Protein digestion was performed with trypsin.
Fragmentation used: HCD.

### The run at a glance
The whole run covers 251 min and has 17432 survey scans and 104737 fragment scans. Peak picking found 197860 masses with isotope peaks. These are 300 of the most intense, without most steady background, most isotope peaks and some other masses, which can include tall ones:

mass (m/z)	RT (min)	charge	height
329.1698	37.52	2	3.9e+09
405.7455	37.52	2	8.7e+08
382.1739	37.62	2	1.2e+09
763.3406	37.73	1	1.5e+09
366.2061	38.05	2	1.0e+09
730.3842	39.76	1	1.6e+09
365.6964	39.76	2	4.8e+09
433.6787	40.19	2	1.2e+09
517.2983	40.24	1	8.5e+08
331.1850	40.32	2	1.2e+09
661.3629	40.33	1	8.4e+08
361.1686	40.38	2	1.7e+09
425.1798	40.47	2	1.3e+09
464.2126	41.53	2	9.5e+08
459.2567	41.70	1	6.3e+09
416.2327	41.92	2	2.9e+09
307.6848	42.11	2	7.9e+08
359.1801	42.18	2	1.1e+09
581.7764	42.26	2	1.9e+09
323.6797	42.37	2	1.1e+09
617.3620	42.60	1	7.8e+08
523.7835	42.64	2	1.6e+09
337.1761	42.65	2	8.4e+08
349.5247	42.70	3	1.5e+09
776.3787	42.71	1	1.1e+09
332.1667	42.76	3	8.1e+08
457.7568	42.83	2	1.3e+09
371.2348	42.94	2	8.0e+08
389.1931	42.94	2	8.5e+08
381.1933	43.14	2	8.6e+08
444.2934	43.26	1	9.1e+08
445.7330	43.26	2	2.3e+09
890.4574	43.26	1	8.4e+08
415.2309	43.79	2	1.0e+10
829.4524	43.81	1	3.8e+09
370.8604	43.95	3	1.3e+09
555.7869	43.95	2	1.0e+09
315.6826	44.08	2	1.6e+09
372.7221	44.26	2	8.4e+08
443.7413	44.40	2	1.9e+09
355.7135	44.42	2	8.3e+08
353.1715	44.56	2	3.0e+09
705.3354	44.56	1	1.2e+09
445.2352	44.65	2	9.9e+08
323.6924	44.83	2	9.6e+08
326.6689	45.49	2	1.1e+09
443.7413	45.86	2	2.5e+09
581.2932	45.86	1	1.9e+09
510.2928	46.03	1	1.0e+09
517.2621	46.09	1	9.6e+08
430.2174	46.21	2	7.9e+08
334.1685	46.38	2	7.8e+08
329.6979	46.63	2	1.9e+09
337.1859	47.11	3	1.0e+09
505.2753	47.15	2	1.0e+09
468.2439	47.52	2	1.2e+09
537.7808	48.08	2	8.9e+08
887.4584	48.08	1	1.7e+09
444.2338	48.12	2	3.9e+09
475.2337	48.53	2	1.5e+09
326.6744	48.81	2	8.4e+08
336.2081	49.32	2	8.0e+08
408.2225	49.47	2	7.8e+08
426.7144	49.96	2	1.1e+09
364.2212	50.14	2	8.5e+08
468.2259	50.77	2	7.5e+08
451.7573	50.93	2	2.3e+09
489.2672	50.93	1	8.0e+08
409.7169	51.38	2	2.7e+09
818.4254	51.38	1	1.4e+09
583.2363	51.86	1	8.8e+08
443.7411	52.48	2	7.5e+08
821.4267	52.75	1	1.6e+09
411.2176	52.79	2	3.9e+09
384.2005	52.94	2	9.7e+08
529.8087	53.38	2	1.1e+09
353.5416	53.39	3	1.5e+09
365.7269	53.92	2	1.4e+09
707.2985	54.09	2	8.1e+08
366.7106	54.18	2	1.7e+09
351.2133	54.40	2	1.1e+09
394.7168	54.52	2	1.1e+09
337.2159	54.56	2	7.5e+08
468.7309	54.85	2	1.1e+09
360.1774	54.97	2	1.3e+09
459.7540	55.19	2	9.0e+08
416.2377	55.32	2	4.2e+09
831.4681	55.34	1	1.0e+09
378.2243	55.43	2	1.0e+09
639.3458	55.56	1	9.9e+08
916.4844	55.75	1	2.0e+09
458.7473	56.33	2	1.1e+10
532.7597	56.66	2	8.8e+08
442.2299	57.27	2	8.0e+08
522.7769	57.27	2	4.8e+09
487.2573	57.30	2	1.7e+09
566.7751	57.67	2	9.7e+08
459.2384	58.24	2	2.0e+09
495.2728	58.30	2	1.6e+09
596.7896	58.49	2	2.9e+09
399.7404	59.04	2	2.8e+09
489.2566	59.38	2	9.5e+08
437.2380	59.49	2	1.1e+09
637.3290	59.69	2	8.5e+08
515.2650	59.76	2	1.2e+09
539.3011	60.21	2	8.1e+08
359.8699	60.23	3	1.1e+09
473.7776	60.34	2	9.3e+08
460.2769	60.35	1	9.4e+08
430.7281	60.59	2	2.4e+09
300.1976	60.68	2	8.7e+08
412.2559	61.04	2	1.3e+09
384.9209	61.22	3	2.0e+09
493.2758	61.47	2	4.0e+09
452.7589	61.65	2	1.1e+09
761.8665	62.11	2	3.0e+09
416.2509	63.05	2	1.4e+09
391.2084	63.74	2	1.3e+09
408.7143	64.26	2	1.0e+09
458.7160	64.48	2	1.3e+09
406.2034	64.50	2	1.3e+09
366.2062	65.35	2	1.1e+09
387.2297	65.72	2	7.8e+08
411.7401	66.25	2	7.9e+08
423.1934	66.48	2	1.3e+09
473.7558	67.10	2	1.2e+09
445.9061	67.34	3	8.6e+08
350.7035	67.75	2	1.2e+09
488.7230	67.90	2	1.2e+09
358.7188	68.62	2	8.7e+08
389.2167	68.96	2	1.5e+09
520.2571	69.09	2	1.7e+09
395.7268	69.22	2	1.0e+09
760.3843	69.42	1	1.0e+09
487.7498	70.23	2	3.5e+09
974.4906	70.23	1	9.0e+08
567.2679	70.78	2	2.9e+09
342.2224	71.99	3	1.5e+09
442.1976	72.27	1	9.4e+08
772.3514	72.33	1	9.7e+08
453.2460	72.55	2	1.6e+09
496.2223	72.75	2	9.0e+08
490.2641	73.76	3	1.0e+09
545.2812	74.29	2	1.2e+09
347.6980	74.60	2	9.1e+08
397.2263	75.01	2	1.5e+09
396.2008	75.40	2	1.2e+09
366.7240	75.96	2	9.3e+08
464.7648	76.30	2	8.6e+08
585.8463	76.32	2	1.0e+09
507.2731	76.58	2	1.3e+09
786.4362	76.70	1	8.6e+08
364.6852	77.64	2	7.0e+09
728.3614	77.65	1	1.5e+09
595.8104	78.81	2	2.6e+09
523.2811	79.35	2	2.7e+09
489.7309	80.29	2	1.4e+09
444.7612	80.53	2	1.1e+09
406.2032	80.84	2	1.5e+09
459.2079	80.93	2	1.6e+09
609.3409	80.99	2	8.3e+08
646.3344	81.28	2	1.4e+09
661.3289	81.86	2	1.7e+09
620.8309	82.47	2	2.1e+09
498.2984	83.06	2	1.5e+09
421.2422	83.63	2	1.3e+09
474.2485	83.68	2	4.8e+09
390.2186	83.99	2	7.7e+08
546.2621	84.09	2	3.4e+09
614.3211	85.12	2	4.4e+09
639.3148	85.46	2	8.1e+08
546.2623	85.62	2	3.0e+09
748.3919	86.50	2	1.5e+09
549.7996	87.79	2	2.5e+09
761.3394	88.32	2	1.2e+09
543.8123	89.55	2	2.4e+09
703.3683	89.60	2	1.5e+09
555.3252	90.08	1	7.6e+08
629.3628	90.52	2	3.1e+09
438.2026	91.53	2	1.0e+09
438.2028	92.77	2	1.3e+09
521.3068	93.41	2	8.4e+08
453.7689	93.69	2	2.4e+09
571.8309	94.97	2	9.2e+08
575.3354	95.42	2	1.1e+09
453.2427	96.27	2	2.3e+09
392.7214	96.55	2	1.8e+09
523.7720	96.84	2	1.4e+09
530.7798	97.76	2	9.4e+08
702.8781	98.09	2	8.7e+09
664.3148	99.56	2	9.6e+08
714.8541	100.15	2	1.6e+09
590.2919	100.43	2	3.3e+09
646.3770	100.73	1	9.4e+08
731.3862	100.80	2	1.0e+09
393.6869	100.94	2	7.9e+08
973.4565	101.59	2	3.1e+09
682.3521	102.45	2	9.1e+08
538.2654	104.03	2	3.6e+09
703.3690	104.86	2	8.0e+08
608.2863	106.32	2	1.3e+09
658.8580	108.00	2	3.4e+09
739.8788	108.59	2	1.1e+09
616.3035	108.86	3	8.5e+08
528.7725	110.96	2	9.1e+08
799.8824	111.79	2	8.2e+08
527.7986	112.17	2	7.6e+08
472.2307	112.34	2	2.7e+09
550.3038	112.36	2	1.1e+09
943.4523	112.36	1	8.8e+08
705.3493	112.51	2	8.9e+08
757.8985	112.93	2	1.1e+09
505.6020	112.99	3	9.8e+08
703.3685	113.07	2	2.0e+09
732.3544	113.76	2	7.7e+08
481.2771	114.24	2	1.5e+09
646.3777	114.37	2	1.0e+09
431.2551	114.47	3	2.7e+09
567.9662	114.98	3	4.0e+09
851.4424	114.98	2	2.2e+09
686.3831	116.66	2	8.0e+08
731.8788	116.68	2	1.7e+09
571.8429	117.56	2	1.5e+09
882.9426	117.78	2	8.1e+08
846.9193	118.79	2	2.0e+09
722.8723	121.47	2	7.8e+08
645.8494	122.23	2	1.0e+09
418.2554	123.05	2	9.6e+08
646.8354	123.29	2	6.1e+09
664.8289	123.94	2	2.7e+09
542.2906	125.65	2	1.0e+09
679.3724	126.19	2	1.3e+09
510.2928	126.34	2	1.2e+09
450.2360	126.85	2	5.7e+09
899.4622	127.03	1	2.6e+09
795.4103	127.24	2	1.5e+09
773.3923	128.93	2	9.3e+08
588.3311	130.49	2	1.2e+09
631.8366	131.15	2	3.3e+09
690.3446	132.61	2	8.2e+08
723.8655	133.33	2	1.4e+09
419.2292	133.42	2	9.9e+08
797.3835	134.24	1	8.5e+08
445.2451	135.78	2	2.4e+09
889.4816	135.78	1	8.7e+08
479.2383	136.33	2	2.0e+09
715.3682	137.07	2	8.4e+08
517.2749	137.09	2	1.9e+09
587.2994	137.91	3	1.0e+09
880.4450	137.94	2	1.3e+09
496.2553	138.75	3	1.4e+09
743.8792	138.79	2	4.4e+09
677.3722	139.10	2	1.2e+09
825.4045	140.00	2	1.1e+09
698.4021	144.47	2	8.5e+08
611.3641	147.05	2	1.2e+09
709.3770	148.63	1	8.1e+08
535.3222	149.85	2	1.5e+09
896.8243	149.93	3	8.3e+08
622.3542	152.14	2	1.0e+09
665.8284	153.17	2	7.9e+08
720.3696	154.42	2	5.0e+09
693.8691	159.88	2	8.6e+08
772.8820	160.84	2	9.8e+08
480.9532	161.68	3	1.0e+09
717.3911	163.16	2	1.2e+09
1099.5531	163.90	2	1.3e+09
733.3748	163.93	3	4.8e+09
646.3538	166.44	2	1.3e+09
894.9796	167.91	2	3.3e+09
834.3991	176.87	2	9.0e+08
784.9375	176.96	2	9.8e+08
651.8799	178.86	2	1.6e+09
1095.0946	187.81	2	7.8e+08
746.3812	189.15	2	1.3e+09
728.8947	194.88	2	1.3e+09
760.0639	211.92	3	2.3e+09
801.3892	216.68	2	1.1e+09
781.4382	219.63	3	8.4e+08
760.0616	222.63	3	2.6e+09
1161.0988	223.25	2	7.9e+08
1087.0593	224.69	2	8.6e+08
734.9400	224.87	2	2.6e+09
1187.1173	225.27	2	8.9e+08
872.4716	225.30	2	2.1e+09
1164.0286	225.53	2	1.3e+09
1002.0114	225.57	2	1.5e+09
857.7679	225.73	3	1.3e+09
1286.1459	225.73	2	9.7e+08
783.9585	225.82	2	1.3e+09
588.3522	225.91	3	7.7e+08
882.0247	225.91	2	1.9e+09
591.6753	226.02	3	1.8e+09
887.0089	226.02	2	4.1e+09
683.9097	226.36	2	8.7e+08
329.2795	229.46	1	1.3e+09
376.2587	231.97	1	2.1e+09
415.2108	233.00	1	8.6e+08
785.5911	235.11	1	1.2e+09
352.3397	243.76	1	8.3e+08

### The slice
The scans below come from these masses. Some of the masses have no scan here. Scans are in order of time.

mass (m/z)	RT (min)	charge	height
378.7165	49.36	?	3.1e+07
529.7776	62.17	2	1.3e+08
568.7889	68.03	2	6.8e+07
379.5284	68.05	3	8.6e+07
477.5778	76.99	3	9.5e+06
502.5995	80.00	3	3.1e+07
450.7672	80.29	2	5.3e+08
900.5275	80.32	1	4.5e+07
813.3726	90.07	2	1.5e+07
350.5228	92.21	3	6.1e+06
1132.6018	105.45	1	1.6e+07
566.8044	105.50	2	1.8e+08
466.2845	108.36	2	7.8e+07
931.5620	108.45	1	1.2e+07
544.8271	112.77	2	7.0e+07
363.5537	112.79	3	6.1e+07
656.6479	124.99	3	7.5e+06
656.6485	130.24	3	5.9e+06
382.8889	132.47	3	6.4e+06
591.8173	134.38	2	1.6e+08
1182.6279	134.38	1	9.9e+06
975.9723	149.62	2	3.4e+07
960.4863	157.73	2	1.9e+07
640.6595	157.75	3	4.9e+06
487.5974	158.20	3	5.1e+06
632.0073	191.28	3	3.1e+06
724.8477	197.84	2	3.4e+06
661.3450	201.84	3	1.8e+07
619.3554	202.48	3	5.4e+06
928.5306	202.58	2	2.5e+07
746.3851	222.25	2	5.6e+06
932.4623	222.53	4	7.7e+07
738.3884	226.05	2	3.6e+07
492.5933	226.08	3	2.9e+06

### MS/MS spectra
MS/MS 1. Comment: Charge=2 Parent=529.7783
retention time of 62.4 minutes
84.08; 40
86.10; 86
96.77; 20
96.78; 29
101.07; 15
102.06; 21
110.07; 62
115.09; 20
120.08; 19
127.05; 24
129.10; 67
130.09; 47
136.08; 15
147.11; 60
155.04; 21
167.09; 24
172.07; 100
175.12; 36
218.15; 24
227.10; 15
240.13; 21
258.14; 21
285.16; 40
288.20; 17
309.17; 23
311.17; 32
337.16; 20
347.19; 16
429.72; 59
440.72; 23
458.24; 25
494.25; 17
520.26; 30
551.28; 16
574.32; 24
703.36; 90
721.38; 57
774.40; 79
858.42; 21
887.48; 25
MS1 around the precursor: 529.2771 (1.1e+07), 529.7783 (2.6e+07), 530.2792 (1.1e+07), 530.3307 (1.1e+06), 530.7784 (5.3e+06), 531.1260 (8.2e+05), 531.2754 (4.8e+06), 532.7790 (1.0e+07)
Rank 1: GNLAEEGAVAK (prob. 95%)
Labelled peaks: 84.08 = imm K-NH3, 86.10 = imm L/I, 102.06 = imm E, 129.10 = y1-H2O, 130.09 = y1-NH3, 147.11 = y1, 155.04 = b2-NH3, 172.07 = b2, 218.15 = y2, 285.16 = b3, 574.32 = y6, 703.36 = y7, 774.40 = y8, 887.48 = y9

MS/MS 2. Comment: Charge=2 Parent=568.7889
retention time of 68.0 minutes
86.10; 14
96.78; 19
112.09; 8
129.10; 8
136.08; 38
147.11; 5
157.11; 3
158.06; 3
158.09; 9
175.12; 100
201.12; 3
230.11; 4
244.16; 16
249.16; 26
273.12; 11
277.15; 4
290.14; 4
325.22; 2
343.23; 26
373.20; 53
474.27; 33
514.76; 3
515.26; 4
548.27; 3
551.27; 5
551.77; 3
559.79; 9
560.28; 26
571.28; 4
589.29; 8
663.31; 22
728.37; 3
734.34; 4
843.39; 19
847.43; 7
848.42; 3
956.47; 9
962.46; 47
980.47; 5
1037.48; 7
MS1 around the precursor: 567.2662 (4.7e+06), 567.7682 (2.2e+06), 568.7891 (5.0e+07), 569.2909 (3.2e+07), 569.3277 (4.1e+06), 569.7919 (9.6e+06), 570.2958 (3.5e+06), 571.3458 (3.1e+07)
Rank 1: YLDRDAIDR (prob. 99%)
Labelled peaks: 86.10 = imm L/I, 112.09 = imm R-NH3, 136.08 = imm Y, 157.11 = y1-H2O, 158.09 = y1-NH3, 175.12 = y1, 249.16 = a2, 273.12 = y2-NH3, 277.15 = b2, 290.14 = y2, 373.20 = y6²⁺, 474.27 = y4, 559.79 = prec-H2O²⁺, 560.28 = prec-NH3²⁺, 571.28 = y5-H2O, 589.29 = y5, 663.31 = b5, 728.37 = y6-NH3, 734.34 = b6, 843.39 = y7-NH3, 847.43 = b7, 848.42 = b7+i, 956.47 = y8-NH3, 962.46 = b8

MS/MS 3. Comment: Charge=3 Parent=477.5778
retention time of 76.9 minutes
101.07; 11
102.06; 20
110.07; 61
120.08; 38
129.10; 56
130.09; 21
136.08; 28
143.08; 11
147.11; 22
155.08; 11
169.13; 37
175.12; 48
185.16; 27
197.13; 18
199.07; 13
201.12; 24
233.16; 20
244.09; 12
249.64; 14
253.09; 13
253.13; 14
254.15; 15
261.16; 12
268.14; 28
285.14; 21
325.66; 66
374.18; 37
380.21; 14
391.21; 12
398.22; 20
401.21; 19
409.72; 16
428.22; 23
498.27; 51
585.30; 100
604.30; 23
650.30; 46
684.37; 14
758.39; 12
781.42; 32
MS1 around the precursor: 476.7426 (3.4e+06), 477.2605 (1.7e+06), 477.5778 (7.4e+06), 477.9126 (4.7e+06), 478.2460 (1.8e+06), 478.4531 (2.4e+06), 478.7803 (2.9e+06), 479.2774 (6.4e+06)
Rank 1: HFVHEPVSPPER (prob. 99%)
Labelled peaks: 102.06 = imm E, 110.07 = imm H, 120.08 = imm F, 169.13 = int(PV-CO), 175.12 = y1, 197.13 = int(PV), 249.64 = y4²⁺, 285.14 = b2, 325.66 = b5²⁺, 374.18 = b6²⁺, 391.21 = y7²⁺, 401.21 = y3, 498.27 = y4, 585.30 = y5, 650.30 = b5, 684.37 = y6, 781.42 = y7

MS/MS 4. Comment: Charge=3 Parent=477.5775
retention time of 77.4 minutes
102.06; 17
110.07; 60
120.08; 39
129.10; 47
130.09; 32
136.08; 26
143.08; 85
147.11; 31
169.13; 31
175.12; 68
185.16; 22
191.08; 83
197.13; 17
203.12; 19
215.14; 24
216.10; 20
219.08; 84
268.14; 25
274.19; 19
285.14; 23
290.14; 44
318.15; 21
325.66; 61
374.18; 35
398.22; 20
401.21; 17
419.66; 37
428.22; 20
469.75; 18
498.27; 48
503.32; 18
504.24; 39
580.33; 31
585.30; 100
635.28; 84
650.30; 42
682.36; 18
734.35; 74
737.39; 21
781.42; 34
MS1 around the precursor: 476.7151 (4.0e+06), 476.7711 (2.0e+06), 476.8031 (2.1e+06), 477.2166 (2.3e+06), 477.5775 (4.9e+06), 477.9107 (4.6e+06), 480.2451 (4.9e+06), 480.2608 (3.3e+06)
The same precursor as scan 3 and at about the same time. Recurring here: that scan's b5, b5²⁺, b6²⁺, y1, y3, y4, y5 and y7.
Rank 1: HFVHEPVSPPER (prob. 99%)
Labelled peaks: 102.06 = imm E, 110.07 = imm H, 120.08 = imm F, 175.12 = y1, 285.14 = b2, 325.66 = b5²⁺, 374.18 = b6²⁺, 401.21 = y3, 498.27 = y4, 585.30 = y5, 650.30 = b5, 781.42 = y7

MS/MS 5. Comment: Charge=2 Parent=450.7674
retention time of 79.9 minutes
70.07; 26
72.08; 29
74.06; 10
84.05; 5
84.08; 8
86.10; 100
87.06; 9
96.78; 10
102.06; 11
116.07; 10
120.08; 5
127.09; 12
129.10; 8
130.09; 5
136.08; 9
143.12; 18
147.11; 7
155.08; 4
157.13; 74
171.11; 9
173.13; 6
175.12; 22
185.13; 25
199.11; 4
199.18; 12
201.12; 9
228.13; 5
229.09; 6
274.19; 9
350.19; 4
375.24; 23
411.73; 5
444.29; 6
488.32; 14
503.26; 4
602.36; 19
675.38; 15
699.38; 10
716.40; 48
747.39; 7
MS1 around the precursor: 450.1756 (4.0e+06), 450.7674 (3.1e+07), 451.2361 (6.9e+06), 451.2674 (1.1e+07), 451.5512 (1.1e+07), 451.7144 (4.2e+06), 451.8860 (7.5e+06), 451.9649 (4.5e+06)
Rank 1: ALNNLTVR (prob. 99%)
Labelled peaks: 72.08 = imm V, 74.06 = imm T, 86.10 = imm L/I, 87.06 = imm N, 157.13 = a2, 173.13 = int(TV-CO), 175.12 = y1, 185.13 = b2, 201.12 = int(TV), 228.13 = int(LN), 229.09 = int(NN), 274.19 = y2, 350.19 = y6-NH3²⁺, 375.24 = y3, 488.32 = y4, 602.36 = y5, 699.38 = y6-NH3, 716.40 = y6

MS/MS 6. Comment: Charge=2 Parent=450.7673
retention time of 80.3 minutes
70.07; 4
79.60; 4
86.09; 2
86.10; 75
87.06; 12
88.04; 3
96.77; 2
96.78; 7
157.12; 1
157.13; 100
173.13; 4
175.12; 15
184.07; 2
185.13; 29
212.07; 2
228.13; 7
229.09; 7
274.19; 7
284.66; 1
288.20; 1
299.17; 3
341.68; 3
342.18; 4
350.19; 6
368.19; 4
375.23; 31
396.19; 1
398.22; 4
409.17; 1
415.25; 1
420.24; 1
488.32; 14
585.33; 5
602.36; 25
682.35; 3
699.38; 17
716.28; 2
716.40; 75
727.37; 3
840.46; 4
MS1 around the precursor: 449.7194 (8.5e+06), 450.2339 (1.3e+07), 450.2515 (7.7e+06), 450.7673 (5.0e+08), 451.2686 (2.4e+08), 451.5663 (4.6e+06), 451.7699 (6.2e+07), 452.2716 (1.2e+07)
Same precursor as scan 5 and at about the same time. Recurring here: scan 5's b2, y1, y2, y3, y4, y5 and y6.
Rank 1: ALNNLTVR (prob. 99%)
Labelled peaks: 86.10 = imm L/I, 87.06 = imm N, 157.13 = a2, 175.12 = y1, 185.13 = b2, 228.13 = int(LN), 229.09 = int(NN), 274.19 = y2, 299.17 = b3, 342.18 = int(LNN), 350.19 = y6-NH3²⁺, 375.23 = y3, 396.19 = b4-NH3, 415.25 = y7²⁺, 488.32 = y4, 585.33 = y5-NH3, 602.36 = y5, 699.38 = y6-NH3, 716.40 = y6

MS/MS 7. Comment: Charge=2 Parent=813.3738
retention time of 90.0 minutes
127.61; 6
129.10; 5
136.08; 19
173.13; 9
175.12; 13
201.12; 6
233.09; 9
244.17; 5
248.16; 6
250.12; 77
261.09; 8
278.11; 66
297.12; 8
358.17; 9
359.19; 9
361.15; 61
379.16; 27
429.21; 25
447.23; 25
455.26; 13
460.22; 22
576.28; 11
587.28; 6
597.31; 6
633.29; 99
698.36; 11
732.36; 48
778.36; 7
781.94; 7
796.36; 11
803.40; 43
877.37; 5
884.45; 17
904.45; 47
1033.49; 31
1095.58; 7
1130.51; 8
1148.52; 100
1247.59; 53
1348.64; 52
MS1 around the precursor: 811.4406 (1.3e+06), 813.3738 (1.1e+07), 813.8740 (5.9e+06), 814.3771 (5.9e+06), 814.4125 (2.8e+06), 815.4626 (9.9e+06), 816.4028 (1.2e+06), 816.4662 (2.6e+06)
Rank 1: NYTVDETAVGEGGSAR (prob. 99%)
Labelled peaks: 136.08 = imm Y, 173.13 = int(TV-CO), 175.12 = y1, 201.12 = int(TV), 250.12 = a2, 261.09 = b2-NH3, 278.11 = b2, 358.17 = y8-NH3²⁺, 361.15 = b3-H2O, 379.16 = b3, 447.23 = y5, 460.22 = b4-H2O, 576.28 = y6, 633.29 = y7, 732.36 = y8, 803.40 = y9, 904.45 = y10, 1033.49 = y11, 1130.51 = y12-H2O, 1148.52 = y12, 1247.59 = y13, 1348.64 = y14

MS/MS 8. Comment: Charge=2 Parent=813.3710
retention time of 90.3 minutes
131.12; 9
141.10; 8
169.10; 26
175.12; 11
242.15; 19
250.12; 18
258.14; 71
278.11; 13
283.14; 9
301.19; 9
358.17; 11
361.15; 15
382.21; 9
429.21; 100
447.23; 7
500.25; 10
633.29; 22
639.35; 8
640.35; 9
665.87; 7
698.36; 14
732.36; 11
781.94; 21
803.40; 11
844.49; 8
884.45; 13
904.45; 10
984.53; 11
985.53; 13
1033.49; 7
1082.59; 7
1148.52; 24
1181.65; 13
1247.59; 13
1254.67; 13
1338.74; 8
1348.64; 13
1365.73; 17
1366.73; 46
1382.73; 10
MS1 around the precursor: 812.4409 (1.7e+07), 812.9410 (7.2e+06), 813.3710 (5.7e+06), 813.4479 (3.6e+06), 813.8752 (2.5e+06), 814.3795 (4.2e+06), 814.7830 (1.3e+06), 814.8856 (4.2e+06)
Same precursor as scan 7 and at about the same time. Shared peaks include scan 7's y7, y8, y9, y10, y11, y12, y13 and y14.
Rank 1: NYTVDETAVGEGGSAR (prob. 99%)
Labelled peaks: 175.12 = y1, 250.12 = a2, 278.11 = b2, 358.17 = y8-NH3²⁺, 361.15 = b3-H2O, 447.23 = y5, 633.29 = y7, 732.36 = y8, 803.40 = y9, 904.45 = y10, 1033.49 = y11, 1148.52 = y12, 1247.59 = y13, 1348.64 = y14

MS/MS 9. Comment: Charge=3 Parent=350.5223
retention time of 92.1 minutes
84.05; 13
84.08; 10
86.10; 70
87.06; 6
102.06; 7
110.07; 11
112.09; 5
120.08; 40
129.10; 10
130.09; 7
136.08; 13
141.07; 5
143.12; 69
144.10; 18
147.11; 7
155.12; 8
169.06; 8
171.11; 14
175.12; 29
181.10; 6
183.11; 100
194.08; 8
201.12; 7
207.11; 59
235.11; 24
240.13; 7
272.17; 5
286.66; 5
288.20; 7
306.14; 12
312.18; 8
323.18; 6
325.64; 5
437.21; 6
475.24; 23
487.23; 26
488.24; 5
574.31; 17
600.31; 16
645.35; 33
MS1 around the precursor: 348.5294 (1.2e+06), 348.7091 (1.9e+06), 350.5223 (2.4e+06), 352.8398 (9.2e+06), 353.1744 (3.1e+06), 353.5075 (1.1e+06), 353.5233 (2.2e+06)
Rank 1: AVSFAVYHR (prob. 99%)
Labelled peaks: 110.07 = imm H, 112.09 = imm R-NH3, 120.08 = imm F, 136.08 = imm Y, 143.12 = a2, 171.11 = b2, 175.12 = y1, 240.13 = b3-H2O, 306.14 = int(SFA), 312.18 = y2, 323.18 = y5²⁺, 475.24 = y3, 574.31 = y4, 645.35 = y5

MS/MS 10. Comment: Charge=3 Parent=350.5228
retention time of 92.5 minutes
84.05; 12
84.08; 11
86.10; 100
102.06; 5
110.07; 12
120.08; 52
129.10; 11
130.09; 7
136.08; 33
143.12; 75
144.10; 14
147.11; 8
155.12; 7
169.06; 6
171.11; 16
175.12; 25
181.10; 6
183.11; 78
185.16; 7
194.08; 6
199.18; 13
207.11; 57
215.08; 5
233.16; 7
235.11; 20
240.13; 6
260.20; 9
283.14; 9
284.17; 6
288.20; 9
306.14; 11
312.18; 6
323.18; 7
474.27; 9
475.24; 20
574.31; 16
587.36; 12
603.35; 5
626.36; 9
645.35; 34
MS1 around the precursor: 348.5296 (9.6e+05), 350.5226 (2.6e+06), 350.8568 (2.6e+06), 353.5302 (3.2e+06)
The same precursor as scan 9 and at about the same time. Recurring here: that scan's b2, y1, y2, y3, y4, y5 and y5²⁺.
Rank 1: AVSFAVYHR (prob. 99%)
Labelled peaks: 110.07 = imm H, 120.08 = imm F, 136.08 = imm Y, 143.12 = a2, 171.11 = b2, 175.12 = y1, 240.13 = b3-H2O, 306.14 = int(SFA), 312.18 = y2, 323.18 = y5²⁺, 475.24 = y3, 574.31 = y4, 645.35 = y5

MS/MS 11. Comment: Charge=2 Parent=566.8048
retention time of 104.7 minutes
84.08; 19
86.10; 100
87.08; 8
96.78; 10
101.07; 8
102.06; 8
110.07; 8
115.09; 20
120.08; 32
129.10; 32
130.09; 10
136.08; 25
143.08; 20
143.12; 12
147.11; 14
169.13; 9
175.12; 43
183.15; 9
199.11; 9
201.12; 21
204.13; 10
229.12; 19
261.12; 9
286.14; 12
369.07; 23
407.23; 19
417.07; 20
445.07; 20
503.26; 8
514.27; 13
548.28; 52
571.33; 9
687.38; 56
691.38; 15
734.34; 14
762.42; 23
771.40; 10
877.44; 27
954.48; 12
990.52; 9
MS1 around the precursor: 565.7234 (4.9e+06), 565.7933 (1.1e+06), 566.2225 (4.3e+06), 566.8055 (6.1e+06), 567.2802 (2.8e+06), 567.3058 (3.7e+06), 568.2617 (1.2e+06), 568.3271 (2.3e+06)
Rank 1: AALDAGINPYK (prob. 99%)
Labelled peaks: 84.08 = imm K-NH3, 86.10 = imm L/I, 115.09 = a2, 129.10 = y1-H2O, 130.09 = y1-NH3, 136.08 = imm Y, 143.08 = b2, 147.11 = y1, 407.23 = y3, 503.26 = y4-H2O, 691.38 = y6, 762.42 = y7, 877.44 = y8, 990.52 = y9

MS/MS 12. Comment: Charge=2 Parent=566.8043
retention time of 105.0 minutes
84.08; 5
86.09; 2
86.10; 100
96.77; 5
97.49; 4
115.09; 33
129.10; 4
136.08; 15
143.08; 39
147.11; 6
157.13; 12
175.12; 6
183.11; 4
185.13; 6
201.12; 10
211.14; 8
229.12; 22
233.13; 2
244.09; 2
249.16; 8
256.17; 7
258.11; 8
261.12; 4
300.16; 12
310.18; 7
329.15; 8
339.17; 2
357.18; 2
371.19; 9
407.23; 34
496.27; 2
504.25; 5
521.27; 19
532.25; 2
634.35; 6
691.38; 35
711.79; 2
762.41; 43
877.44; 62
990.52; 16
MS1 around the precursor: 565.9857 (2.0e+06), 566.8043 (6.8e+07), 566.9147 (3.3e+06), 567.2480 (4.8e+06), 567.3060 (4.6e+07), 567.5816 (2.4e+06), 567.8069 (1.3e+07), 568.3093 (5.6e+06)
The same precursor as scan 11 and at about the same time. Recurring here: that scan's b2, y1, y3, y6, y7, y8 and y9.
Rank 1: AALDAGINPYK (prob. 99%)
Labelled peaks: 84.08 = imm K-NH3, 86.10 = imm L/I, 115.09 = a2, 129.10 = y1-H2O, 136.08 = imm Y, 143.08 = b2, 147.11 = y1, 157.13 = int(AL-CO), 185.13 = int(AL), 201.12 = int(LD-CO), 229.12 = int(LD), 233.13 = int(PY-CO), 244.09 = int(DAG), 256.17 = b3, 261.12 = int(PY), 300.16 = int(ALD), 310.18 = y2, 357.18 = int(LDAG), 371.19 = b4, 407.23 = y3, 504.25 = y4-NH3, 521.27 = y4, 634.35 = y5, 691.38 = y6, 762.41 = y7, 877.44 = y8, 990.52 = y9

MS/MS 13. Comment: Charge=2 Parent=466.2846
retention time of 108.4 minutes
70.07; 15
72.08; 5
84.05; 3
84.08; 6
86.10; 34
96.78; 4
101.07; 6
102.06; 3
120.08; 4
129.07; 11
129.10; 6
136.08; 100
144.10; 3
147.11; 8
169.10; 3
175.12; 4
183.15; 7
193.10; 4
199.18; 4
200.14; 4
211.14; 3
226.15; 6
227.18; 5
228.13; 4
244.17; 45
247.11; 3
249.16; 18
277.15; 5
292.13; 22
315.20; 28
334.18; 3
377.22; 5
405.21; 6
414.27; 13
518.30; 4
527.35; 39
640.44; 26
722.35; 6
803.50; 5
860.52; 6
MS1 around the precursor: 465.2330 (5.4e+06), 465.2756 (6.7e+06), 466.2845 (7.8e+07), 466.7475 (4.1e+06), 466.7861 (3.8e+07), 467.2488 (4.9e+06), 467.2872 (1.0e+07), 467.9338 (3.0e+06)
Rank 1: AGYILVAPK (prob. 99%)
Labelled peaks: 70.07 = imm P, 72.08 = imm V, 84.08 = imm K-NH3, 86.10 = imm L/I, 101.07 = a2, 129.07 = b2, 129.10 = y1-H2O, 136.08 = imm Y, 147.11 = y1, 169.10 = int(AP), 199.18 = int(IL-CO), 226.15 = y2-H2O, 227.18 = int(IL), 244.17 = y2, 249.16 = int(YI-CO), 277.15 = int(YI), 292.13 = b3, 315.20 = y3, 334.18 = int(GYI), 377.22 = a4, 405.21 = b4, 414.27 = y4, 518.30 = b5, 527.35 = y5, 640.44 = y6, 803.50 = y7, 860.52 = y8

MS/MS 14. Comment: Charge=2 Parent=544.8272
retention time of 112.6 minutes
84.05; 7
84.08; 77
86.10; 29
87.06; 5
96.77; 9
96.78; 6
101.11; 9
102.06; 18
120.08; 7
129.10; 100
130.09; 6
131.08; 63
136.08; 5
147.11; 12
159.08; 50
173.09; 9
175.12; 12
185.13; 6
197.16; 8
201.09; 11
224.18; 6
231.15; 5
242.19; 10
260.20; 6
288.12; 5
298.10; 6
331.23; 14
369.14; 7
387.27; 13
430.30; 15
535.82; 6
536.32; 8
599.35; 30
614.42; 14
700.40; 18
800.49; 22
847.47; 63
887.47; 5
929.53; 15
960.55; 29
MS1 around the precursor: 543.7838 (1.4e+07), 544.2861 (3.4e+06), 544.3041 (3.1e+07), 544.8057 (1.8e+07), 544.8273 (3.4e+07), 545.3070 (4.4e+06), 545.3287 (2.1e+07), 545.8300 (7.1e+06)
Rank 1: KLFTPDLVR (prob. 99%)
Labelled peaks: 84.08 = imm K-NH3, 86.10 = imm L/I, 101.11 = a1, 120.08 = imm F, 175.12 = y1, 224.18 = b2-H2O, 242.19 = b2, 387.27 = y3, 535.82 = prec-H2O²⁺, 536.32 = prec-NH3²⁺, 599.35 = y5, 700.40 = y6, 847.47 = y7, 960.55 = y8

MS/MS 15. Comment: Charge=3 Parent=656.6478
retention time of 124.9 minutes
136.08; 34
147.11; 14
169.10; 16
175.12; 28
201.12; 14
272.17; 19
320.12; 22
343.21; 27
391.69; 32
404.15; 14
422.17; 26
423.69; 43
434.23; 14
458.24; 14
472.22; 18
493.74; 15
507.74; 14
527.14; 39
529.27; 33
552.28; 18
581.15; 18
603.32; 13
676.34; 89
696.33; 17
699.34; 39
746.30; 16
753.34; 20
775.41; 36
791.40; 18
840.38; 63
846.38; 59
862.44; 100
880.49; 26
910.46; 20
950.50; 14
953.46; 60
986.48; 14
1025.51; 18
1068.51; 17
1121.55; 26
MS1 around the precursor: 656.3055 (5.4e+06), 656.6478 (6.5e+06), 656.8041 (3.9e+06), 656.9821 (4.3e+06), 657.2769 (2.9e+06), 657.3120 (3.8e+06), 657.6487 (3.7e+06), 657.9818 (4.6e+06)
Rank 1: ATHEIFM(+15.99)PALSSTMTEGK with an M+1 precursor (prob. 99%)
Labelled peaks: 147.11 = y1, 320.12 = int(STM), 423.69 = b7²⁺, 434.23 = y4, 472.22 = b8²⁺, 507.74 = b9²⁺, 552.28 = b5, 699.34 = b6, 753.34 = y7, 840.38 = y8, 846.38 = b7, 953.46 = y9, 1121.55 = y11

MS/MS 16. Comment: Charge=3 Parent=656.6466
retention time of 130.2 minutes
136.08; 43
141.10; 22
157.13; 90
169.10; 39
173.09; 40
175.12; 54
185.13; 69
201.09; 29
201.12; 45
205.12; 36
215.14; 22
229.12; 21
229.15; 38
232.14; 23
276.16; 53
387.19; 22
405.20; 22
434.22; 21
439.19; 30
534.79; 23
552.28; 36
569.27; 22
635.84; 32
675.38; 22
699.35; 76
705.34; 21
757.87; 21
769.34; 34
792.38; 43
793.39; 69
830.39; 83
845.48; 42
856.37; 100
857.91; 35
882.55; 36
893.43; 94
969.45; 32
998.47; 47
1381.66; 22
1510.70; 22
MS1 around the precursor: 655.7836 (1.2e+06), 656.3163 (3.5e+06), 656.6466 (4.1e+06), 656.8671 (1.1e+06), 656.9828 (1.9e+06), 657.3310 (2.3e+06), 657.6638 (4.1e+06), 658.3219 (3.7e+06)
Rank 1: ATHEIFMPALSSTM(+15.99)TEGK with an M+1 precursor (prob. 99%)
Labelled peaks: 173.09 = b2, 434.22 = y4, 439.19 = b4, 552.28 = b5, 569.27 = y11²⁺, 699.35 = b6, 705.34 = y7-CH4SO, 769.34 = y7, 792.38 = y8-CH4SO, 793.39 = y8-CH4SO+i, 830.39 = b7, 856.37 = y8, 969.45 = y9, 998.47 = b9

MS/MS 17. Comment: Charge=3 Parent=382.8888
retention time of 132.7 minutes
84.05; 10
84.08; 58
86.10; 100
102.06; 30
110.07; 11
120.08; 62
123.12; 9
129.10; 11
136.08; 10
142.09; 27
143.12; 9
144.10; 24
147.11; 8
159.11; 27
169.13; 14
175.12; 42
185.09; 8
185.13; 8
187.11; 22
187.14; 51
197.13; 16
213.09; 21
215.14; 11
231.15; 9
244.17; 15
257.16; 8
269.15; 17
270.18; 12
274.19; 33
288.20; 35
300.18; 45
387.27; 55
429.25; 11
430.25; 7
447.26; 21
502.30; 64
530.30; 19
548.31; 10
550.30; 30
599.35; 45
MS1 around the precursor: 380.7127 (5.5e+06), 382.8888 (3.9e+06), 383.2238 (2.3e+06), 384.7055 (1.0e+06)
Against scan 14, the neutral mass is about 58.00 Da heavier. Recurring here: that scan's y1, y3 and y5.
Rank 1: K(+58.01)LFTPDLVR (prob. 70%)
Labelled peaks: 86.10 = imm L/I, 120.08 = imm F, 142.09 = b2-NH3²⁺, 159.11 = a1, 175.12 = y1, 185.09 = int(PD-CO), 213.09 = int(PD), 257.16 = y2-NH3, 274.19 = y2, 300.18 = y5²⁺, 387.27 = y3, 429.25 = b3-H2O, 447.26 = b3, 502.30 = y4, 530.30 = b4-H2O, 548.31 = b4, 599.35 = y5

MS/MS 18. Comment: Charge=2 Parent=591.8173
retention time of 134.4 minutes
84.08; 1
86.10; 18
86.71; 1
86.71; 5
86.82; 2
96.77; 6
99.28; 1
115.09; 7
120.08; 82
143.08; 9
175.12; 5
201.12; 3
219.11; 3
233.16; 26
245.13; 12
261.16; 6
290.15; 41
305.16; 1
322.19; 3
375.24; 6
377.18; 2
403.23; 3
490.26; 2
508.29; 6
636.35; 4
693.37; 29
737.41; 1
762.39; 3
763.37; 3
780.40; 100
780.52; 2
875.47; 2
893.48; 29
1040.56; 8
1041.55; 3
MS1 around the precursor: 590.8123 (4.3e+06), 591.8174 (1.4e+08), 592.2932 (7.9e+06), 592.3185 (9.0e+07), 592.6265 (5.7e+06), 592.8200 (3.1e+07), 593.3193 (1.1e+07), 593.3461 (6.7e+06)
Rank 1: AAFISGQSVFR (prob. 99%)
Labelled peaks: 86.10 = imm L/I, 115.09 = a2, 120.08 = imm F, 143.08 = b2, 175.12 = y1, 201.12 = int(IS), 219.11 = int(AF), 233.16 = int(FI-CO), 261.16 = int(FI), 290.15 = b3, 305.16 = y2-NH3, 322.19 = y2, 375.24 = a4, 403.23 = b4, 490.26 = b5, 508.29 = y4, 636.35 = y5, 693.37 = y6, 762.39 = b8, 763.37 = y7-NH3, 780.40 = y7, 875.47 = y8-H2O, 893.48 = y8, 1040.56 = y9, 1041.55 = y9+i

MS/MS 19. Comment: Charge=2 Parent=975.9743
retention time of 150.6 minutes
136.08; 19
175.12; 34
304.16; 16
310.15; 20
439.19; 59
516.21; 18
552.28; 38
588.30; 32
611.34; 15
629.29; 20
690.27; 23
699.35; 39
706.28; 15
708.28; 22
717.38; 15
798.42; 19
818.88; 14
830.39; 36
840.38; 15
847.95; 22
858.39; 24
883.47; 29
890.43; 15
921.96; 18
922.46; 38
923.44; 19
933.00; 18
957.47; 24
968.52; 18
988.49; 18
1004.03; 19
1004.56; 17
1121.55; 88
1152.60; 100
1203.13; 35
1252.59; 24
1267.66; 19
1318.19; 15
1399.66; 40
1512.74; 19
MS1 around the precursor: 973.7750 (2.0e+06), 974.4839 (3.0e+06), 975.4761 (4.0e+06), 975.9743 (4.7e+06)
Rank 1: ATHEIFMPALSSTMTEGK (prob. 90%)
Labelled peaks: 310.15 = b3, 439.19 = b4, 552.28 = b5, 699.35 = b6, 830.39 = b7, 840.38 = y8, 1121.55 = y11, 1252.59 = y12, 1399.66 = y13, 1512.74 = y14

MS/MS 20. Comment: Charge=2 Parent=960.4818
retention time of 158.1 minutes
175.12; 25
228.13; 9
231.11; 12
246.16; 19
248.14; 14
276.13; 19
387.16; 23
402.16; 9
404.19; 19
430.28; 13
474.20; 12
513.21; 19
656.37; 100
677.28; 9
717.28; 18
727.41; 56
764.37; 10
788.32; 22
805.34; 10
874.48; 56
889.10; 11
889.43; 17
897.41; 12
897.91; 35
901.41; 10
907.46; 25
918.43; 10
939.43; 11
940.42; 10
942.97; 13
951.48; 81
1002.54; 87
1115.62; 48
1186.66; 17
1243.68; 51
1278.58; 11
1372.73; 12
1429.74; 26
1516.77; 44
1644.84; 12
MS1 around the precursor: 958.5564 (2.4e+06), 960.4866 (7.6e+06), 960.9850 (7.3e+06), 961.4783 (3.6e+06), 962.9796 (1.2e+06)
Rank 1: QFQSGEGAIQFAPEAIAR (prob. 99%)
Labelled peaks: 175.12 = y1, 246.16 = y2, 248.14 = a2, 276.13 = b2, 387.16 = b3-NH3, 402.16 = int(QSGE), 404.19 = b3, 430.28 = y4, 474.20 = b4-NH3, 656.37 = y6, 677.28 = b6, 717.28 = b7-NH3, 727.41 = y7, 788.32 = b8-NH3, 805.34 = b8, 874.48 = y8, 901.41 = b9-NH3, 918.43 = b9, 951.48 = prec-H2O²⁺, 1002.54 = y9, 1115.62 = y10, 1186.66 = y11, 1243.68 = y12, 1372.73 = y13, 1429.74 = y14, 1516.77 = y15, 1644.84 = y16

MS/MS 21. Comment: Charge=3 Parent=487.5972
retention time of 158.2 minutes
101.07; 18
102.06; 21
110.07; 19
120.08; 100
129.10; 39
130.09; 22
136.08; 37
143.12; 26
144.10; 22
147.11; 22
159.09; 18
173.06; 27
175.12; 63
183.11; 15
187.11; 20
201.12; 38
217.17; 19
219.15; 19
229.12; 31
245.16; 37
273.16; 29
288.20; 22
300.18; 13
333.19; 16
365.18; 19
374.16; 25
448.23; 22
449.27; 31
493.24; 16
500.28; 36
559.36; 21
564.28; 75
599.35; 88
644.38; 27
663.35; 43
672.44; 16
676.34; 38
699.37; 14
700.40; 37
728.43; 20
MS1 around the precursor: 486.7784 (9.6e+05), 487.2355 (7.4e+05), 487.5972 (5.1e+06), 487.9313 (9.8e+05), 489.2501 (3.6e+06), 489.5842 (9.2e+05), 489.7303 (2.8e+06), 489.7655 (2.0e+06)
Rank 1: LDVSVANVVAQAM(+15.99)K (prob. 99%)
Labelled peaks: 101.07 = imm Q, 129.10 = y1-H2O, 130.09 = y1-NH3, 147.11 = y1, 201.12 = a2, 229.12 = b2, 365.18 = y3, 493.24 = y4, 500.28 = y5-CH4SO, 564.28 = y5, 599.35 = y6-CH4SO, 663.35 = y6, 699.37 = b7

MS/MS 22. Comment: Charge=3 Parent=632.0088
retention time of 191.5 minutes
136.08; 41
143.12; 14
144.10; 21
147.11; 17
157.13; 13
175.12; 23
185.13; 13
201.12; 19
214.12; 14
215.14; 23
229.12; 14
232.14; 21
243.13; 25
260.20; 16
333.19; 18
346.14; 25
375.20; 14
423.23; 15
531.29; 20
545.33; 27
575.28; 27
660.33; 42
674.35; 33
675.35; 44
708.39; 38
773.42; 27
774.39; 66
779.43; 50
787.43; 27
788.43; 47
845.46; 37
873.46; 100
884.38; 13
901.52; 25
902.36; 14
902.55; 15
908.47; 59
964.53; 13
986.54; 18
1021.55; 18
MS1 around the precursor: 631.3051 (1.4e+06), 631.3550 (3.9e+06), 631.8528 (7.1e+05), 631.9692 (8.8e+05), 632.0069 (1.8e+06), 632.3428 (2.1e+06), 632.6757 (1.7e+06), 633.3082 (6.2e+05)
Rank 1: no confident match

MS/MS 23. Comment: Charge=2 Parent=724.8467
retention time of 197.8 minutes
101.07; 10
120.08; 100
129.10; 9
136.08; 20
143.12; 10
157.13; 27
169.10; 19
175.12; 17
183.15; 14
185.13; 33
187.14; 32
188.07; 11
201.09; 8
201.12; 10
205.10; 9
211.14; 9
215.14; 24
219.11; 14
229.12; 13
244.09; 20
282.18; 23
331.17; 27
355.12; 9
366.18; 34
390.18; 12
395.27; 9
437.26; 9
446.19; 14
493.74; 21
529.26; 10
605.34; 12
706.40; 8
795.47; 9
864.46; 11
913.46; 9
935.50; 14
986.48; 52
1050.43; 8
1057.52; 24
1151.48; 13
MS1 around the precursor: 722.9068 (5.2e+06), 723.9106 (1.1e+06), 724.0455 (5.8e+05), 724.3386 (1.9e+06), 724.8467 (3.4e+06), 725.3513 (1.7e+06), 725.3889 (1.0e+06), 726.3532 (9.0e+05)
Rank 1: ALLTMDVWEHAY (prob. 90%)
Labelled peaks: 136.08 = imm Y, 157.13 = a2, 185.13 = b2, 390.18 = y3, 1050.43 = y8, 1151.48 = y9

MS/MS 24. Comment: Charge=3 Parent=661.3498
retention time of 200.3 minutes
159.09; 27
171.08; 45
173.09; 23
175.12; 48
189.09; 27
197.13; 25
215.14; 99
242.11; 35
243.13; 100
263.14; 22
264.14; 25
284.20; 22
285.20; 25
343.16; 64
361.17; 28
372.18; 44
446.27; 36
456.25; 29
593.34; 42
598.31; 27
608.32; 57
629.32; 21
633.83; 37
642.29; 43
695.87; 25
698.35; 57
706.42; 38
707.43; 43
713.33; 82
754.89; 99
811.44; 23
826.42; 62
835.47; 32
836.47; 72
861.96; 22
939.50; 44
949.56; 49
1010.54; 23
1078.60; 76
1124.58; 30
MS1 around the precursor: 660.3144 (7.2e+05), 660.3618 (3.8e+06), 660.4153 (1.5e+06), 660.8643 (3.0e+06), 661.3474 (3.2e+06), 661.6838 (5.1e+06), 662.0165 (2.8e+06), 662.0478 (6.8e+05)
Rank 1: STATILEAANALIAHNSER (prob. 99%)
Labelled peaks: 171.08 = b2-H2O, 173.09 = int(TA), 175.12 = y1, 189.09 = b2, 197.13 = int(TI-H2O), 215.14 = int(TI), 242.11 = b3-H2O, 243.13 = int(LE), 343.16 = b4-H2O, 361.17 = b4, 456.25 = b5-H2O, 598.31 = y11²⁺, 633.83 = y12²⁺, 642.29 = y5, 698.35 = y13²⁺, 713.33 = y6, 754.89 = y14²⁺, 811.44 = y15²⁺, 826.42 = y7, 861.96 = y16²⁺, 939.50 = y8, 1010.54 = y9, 1124.58 = y10

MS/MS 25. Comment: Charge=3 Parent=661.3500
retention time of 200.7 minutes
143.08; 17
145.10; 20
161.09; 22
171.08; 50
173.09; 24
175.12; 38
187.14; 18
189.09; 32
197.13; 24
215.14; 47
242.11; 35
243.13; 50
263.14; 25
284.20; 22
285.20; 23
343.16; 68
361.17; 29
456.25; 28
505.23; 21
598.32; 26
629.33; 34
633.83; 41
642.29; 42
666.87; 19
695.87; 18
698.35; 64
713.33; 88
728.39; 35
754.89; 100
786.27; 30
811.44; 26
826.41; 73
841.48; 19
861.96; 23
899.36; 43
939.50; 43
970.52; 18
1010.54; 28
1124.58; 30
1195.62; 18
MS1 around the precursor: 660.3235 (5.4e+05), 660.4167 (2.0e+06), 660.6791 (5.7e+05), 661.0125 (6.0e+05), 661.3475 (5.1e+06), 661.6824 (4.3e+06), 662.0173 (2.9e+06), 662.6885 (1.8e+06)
The same precursor as scan 24 and at about the same time. Recurring here: scan 24's y9, y10, y11²⁺, y12²⁺, y13²⁺, y14²⁺, y15²⁺ and y16²⁺.
Rank 1: STATILEAANALIAHNSER (prob. 99%)
Labelled peaks: 143.08 = int(AA), 145.10 = int(TA-CO), 161.09 = a2, 171.08 = b2-H2O, 173.09 = int(TA), 175.12 = y1, 187.14 = int(TI-CO), 189.09 = b2, 197.13 = int(TI-H2O), 215.14 = int(TI), 242.11 = b3-H2O, 243.13 = int(LE), 343.16 = b4-H2O, 361.17 = b4, 456.25 = b5-H2O, 505.23 = y4, 598.32 = y11²⁺, 633.83 = y12²⁺, 642.29 = y5, 698.35 = y13²⁺, 713.33 = y6, 754.89 = y14²⁺, 811.44 = y15²⁺, 826.41 = y7, 861.96 = y16²⁺, 939.50 = y8, 1010.54 = y9, 1124.58 = y10, 1195.62 = y11

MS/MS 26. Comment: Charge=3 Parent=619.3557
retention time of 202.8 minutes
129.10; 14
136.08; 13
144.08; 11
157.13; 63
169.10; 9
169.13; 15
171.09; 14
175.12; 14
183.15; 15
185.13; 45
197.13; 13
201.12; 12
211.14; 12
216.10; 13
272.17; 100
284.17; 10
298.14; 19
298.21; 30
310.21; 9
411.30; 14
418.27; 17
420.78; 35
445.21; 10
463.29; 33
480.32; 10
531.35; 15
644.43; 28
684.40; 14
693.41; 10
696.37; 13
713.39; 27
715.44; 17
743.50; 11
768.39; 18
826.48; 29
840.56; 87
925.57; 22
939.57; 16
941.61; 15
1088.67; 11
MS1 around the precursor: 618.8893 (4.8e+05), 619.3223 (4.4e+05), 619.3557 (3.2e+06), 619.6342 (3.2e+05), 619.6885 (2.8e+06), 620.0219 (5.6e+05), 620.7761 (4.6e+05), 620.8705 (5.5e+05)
Rank 1: AITGGAPAEFTPVLLGITK (prob. 99%)
Labelled peaks: 129.10 = y1-H2O, 157.13 = a2, 169.10 = int(AP), 169.13 = int(PV-CO), 185.13 = b2, 197.13 = int(PV), 201.12 = y4-NH3²⁺, 216.10 = int(TGG), 298.14 = int(PAE), 310.21 = int(PVL), 418.27 = y4, 420.78 = y8²⁺, 445.21 = int(PAEF), 480.32 = int(PVLLG), 531.35 = y5, 644.43 = y6, 684.40 = y13-H2O²⁺, 693.41 = y13²⁺, 743.50 = y7, 768.39 = b9, 840.56 = y8, 941.61 = y9, 1088.67 = y10

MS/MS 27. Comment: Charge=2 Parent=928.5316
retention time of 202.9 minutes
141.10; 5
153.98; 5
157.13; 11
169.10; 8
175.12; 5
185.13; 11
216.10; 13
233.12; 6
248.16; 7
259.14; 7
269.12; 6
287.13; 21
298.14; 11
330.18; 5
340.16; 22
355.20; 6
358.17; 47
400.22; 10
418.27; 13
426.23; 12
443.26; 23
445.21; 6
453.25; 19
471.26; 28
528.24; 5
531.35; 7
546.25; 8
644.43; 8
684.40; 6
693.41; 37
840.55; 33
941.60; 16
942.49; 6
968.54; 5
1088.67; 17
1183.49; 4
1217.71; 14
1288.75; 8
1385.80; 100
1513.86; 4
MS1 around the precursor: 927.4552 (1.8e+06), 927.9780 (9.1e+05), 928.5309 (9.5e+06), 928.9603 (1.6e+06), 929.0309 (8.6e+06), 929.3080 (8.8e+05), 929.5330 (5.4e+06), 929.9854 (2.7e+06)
Same neutral mass as scan 26, in a different charge state and at about the same time. Recurring here: scan 26's b2, y4, y5, y6, y8, y9, y10 and y13²⁺.
Rank 1: AITGGAPAEFTPVLLGITK (prob. 99%)
Labelled peaks: 141.10 = int(AP-CO), 157.13 = a2, 169.10 = int(AP), 185.13 = b2, 216.10 = int(TGG), 248.16 = y2, 287.13 = int(TGGA), 298.14 = int(PAE), 400.22 = b5, 418.27 = y4, 443.26 = a6, 445.21 = int(PAEF), 453.25 = b6-H2O, 471.26 = b6, 531.35 = y5, 546.25 = int(PAEFT), 644.43 = y6, 684.40 = y13-H2O²⁺, 693.41 = y13²⁺, 840.55 = y8, 941.60 = y9, 1088.67 = y10, 1217.71 = y11, 1288.75 = y12, 1385.80 = y13, 1513.86 = y15

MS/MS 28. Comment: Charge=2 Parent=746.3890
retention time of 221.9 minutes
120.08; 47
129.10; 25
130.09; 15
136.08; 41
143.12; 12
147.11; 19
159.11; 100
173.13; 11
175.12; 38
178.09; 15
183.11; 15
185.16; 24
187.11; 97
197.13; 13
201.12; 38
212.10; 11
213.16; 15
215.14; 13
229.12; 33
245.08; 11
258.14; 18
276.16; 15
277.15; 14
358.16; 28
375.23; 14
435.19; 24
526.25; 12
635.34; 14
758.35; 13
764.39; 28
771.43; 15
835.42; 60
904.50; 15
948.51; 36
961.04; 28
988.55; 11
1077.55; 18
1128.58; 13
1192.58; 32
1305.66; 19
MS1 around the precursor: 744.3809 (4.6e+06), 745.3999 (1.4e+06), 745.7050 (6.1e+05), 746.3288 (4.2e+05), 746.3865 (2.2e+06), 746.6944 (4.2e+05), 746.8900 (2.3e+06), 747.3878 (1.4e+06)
Rank 1: SVLDELAEM(+15.99)LVEK (prob. 90%)
Labelled peaks: 129.10 = y1-H2O, 130.09 = y1-NH3, 147.11 = y1, 159.11 = a2, 185.16 = int(VL-CO), 187.11 = b2, 201.12 = int(LD-CO), 213.16 = int(VL), 229.12 = int(LD), 245.08 = int(DE), 258.14 = y2-H2O, 276.16 = y2, 358.16 = int(LDE), 375.23 = y3, 526.25 = b5-H2O, 635.34 = y5, 764.39 = y6, 771.43 = y7-CH4SO, 835.42 = y7, 948.51 = y8, 1077.55 = y9, 1128.58 = y10-CH4SO, 1192.58 = y10, 1305.66 = y11

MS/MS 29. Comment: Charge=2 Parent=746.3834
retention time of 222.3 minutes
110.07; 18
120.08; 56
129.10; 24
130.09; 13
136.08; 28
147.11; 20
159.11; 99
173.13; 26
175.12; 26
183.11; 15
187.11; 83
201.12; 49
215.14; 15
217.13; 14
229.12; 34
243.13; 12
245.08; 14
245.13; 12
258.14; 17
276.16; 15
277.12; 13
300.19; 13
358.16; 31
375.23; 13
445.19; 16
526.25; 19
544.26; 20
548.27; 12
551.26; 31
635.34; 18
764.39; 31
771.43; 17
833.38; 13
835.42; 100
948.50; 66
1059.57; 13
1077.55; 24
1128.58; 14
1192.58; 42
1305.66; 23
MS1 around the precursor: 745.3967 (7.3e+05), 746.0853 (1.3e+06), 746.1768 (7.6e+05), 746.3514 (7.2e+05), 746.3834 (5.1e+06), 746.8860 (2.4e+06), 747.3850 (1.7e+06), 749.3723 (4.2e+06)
Same precursor as scan 28 and at about the same time. Recurring here: that scan's y3, y5, y6, y7, y8, y9, y10 and y11.
Rank 1: SVLDELAEM(+15.99)LVEK (prob. 99%)
Labelled peaks: 129.10 = y1-H2O, 130.09 = y1-NH3, 147.11 = y1, 159.11 = a2, 187.11 = b2, 201.12 = int(LD-CO), 215.14 = int(EL-CO), 229.12 = int(LD), 243.13 = int(EL), 245.08 = int(DE), 258.14 = y2-H2O, 276.16 = y2, 300.19 = b3, 358.16 = int(LDE), 375.23 = y3, 526.25 = b5-H2O, 544.26 = b5, 635.34 = y5, 764.39 = y6, 771.43 = y7-CH4SO, 835.42 = y7, 948.50 = y8, 1077.55 = y9, 1128.58 = y10-CH4SO, 1192.58 = y10, 1305.66 = y11

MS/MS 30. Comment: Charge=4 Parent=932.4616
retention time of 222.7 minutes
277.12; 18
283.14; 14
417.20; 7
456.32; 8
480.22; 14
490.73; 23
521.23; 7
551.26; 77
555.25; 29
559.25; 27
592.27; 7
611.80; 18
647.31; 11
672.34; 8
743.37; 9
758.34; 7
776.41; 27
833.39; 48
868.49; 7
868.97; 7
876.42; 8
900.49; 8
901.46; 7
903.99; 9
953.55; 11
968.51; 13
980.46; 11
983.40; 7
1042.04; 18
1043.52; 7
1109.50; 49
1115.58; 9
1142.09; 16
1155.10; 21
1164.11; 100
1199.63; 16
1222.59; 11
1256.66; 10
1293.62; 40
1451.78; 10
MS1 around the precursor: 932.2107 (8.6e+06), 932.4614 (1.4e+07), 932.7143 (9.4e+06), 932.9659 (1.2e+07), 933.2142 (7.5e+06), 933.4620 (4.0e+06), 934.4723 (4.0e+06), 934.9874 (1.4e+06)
Rank 1: HNEVAPGQFEIAPYFEAANVATDH(+57.02)QQLTMTVLK (prob. 15%) / HNEVAPGQFEIAPYFEAANVATDHQQLTM(+57.02)TVLK (prob. 10%)
Same sequence; the site is what is uncertain.
Labelled peaks for the leading candidate: 277.12 = int(FE), 283.14 = int(PGQ), 417.20 = b8²⁺, 480.22 = b4, 490.73 = b9²⁺, 551.26 = b5, 555.25 = b10²⁺, 559.25 = int(PGQFE), 611.80 = b11²⁺, 647.31 = b12²⁺, 672.34 = int(PGQFEI), 833.39 = b8, 980.46 = b9, 1109.50 = b10, 1222.59 = b11, 1293.62 = b12

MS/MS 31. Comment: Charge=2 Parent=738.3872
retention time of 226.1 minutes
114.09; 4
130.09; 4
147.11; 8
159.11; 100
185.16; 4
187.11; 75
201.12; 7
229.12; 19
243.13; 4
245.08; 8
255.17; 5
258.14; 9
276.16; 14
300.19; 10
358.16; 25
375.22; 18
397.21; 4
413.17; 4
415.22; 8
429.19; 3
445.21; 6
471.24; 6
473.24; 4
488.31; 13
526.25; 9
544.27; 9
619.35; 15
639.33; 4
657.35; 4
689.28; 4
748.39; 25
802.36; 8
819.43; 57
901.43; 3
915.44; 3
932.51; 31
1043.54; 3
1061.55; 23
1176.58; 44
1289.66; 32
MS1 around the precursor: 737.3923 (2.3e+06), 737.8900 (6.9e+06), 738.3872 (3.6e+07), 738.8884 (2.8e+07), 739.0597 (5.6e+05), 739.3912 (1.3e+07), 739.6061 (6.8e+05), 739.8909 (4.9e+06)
Against scan 29, this peptide measures about 15.99 Da lighter. Shared peaks include that scan's b2, b3, y1, y2 and y3. Shifted by that mass: scan 29's y5 to 619.35, y6 to 748.39, y7 to 819.43, y8 to 932.51, y9 to 1061.55.
Rank 1: SVLDELAEMLVEK (prob. 99%)
Labelled peaks: 130.09 = y1-NH3, 147.11 = y1, 159.11 = a2, 187.11 = b2, 201.12 = int(LD-CO), 229.12 = int(LD), 243.13 = int(EL), 245.08 = int(DE), 258.14 = y2-H2O, 276.16 = y2, 300.19 = b3, 358.16 = int(LDE), 375.22 = y3, 397.21 = b4-H2O, 415.22 = b4, 429.19 = int(DELA), 445.21 = int(LAEM), 471.24 = int(LDEL), 473.24 = int(EMLV), 488.31 = y4, 526.25 = b5-H2O, 619.35 = y5, 639.33 = b6-H2O, 748.39 = y6, 819.43 = y7, 932.51 = y8, 1043.54 = y9-H2O, 1061.55 = y9, 1176.58 = y10, 1289.66 = y11

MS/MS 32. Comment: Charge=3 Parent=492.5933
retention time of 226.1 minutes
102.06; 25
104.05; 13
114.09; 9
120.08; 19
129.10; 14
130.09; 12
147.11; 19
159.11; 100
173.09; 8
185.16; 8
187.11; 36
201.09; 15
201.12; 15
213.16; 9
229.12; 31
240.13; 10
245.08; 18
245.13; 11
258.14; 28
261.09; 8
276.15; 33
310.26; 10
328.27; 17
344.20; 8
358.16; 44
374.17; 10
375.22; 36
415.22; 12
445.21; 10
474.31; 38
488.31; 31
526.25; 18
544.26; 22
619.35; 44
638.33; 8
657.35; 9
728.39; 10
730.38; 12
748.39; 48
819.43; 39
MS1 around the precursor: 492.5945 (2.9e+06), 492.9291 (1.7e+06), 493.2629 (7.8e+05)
The same neutral mass as scan 31, in a different charge state and at about the same time. Recurring here: scan 31's b4, y1, y2, y3, y4, y5, y6 and y7.
Rank 1: SVLDELAEMLVEK (prob. 99%)
Labelled peaks: 102.06 = imm E, 104.05 = imm M, 129.10 = y1-H2O, 130.09 = y1-NH3, 147.11 = y1, 159.11 = a2, 173.09 = int(AE-CO), 185.16 = int(VL-CO), 187.11 = b2, 201.09 = int(AE), 201.12 = int(LD-CO), 213.16 = int(VL), 229.12 = int(LD), 245.08 = int(DE), 245.13 = int(ML), 258.14 = y2-H2O, 261.09 = int(EM), 276.15 = y2, 344.20 = int(MLV), 358.16 = int(LDE), 374.17 = int(EML), 375.22 = y3, 415.22 = b4, 445.21 = int(LAEM), 488.31 = y4, 526.25 = b5-H2O, 544.26 = b5, 619.35 = y5, 657.35 = b6, 728.39 = b7, 730.38 = y6-H2O, 748.39 = y6, 819.43 = y7

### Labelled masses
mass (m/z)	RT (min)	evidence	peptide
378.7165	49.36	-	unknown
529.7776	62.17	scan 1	GNLAEEGAVAK
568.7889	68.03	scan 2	YLDRDAIDR
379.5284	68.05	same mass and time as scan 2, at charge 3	YLDRDAIDR
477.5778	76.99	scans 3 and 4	HFVHEPVSPPER
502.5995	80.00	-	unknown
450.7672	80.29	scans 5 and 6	ALNNLTVR
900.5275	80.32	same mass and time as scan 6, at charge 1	ALNNLTVR
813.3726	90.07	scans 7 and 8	NYTVDETAVGEGGSAR
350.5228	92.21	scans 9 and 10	AVSFAVYHR
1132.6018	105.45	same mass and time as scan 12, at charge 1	AALDAGINPYK
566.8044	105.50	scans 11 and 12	AALDAGINPYK
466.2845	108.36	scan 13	AGYILVAPK
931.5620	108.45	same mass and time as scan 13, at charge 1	AGYILVAPK
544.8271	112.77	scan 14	KLFTPDLVR
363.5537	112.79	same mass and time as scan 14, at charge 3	KLFTPDLVR
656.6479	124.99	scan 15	ATHEIFM(+15.99)PALSSTMTEGK with an M+1 precursor
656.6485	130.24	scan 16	ATHEIFMPALSSTM(+15.99)TEGK with an M+1 precursor
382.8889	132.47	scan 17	K(+58.01)LFTPDLVR (uncertain)
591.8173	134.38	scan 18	AAFISGQSVFR
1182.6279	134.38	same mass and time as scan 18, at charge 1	AAFISGQSVFR
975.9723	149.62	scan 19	ATHEIFMPALSSTMTEGK
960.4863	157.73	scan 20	QFQSGEGAIQFAPEAIAR
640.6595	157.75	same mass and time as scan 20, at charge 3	QFQSGEGAIQFAPEAIAR
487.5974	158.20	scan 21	LDVSVANVVAQAM(+15.99)K
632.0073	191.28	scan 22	unknown
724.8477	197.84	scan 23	ALLTMDVWEHAY
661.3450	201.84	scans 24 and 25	STATILEAANALIAHNSER
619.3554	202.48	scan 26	AITGGAPAEFTPVLLGITK
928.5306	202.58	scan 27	AITGGAPAEFTPVLLGITK
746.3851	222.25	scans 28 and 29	SVLDELAEM(+15.99)LVEK
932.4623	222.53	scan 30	HNEVAPGQFEIAPYFEAANVATDH(+57.02)QQLTMTVLK (only a guess)
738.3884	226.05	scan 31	SVLDELAEMLVEK
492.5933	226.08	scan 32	SVLDELAEMLVEK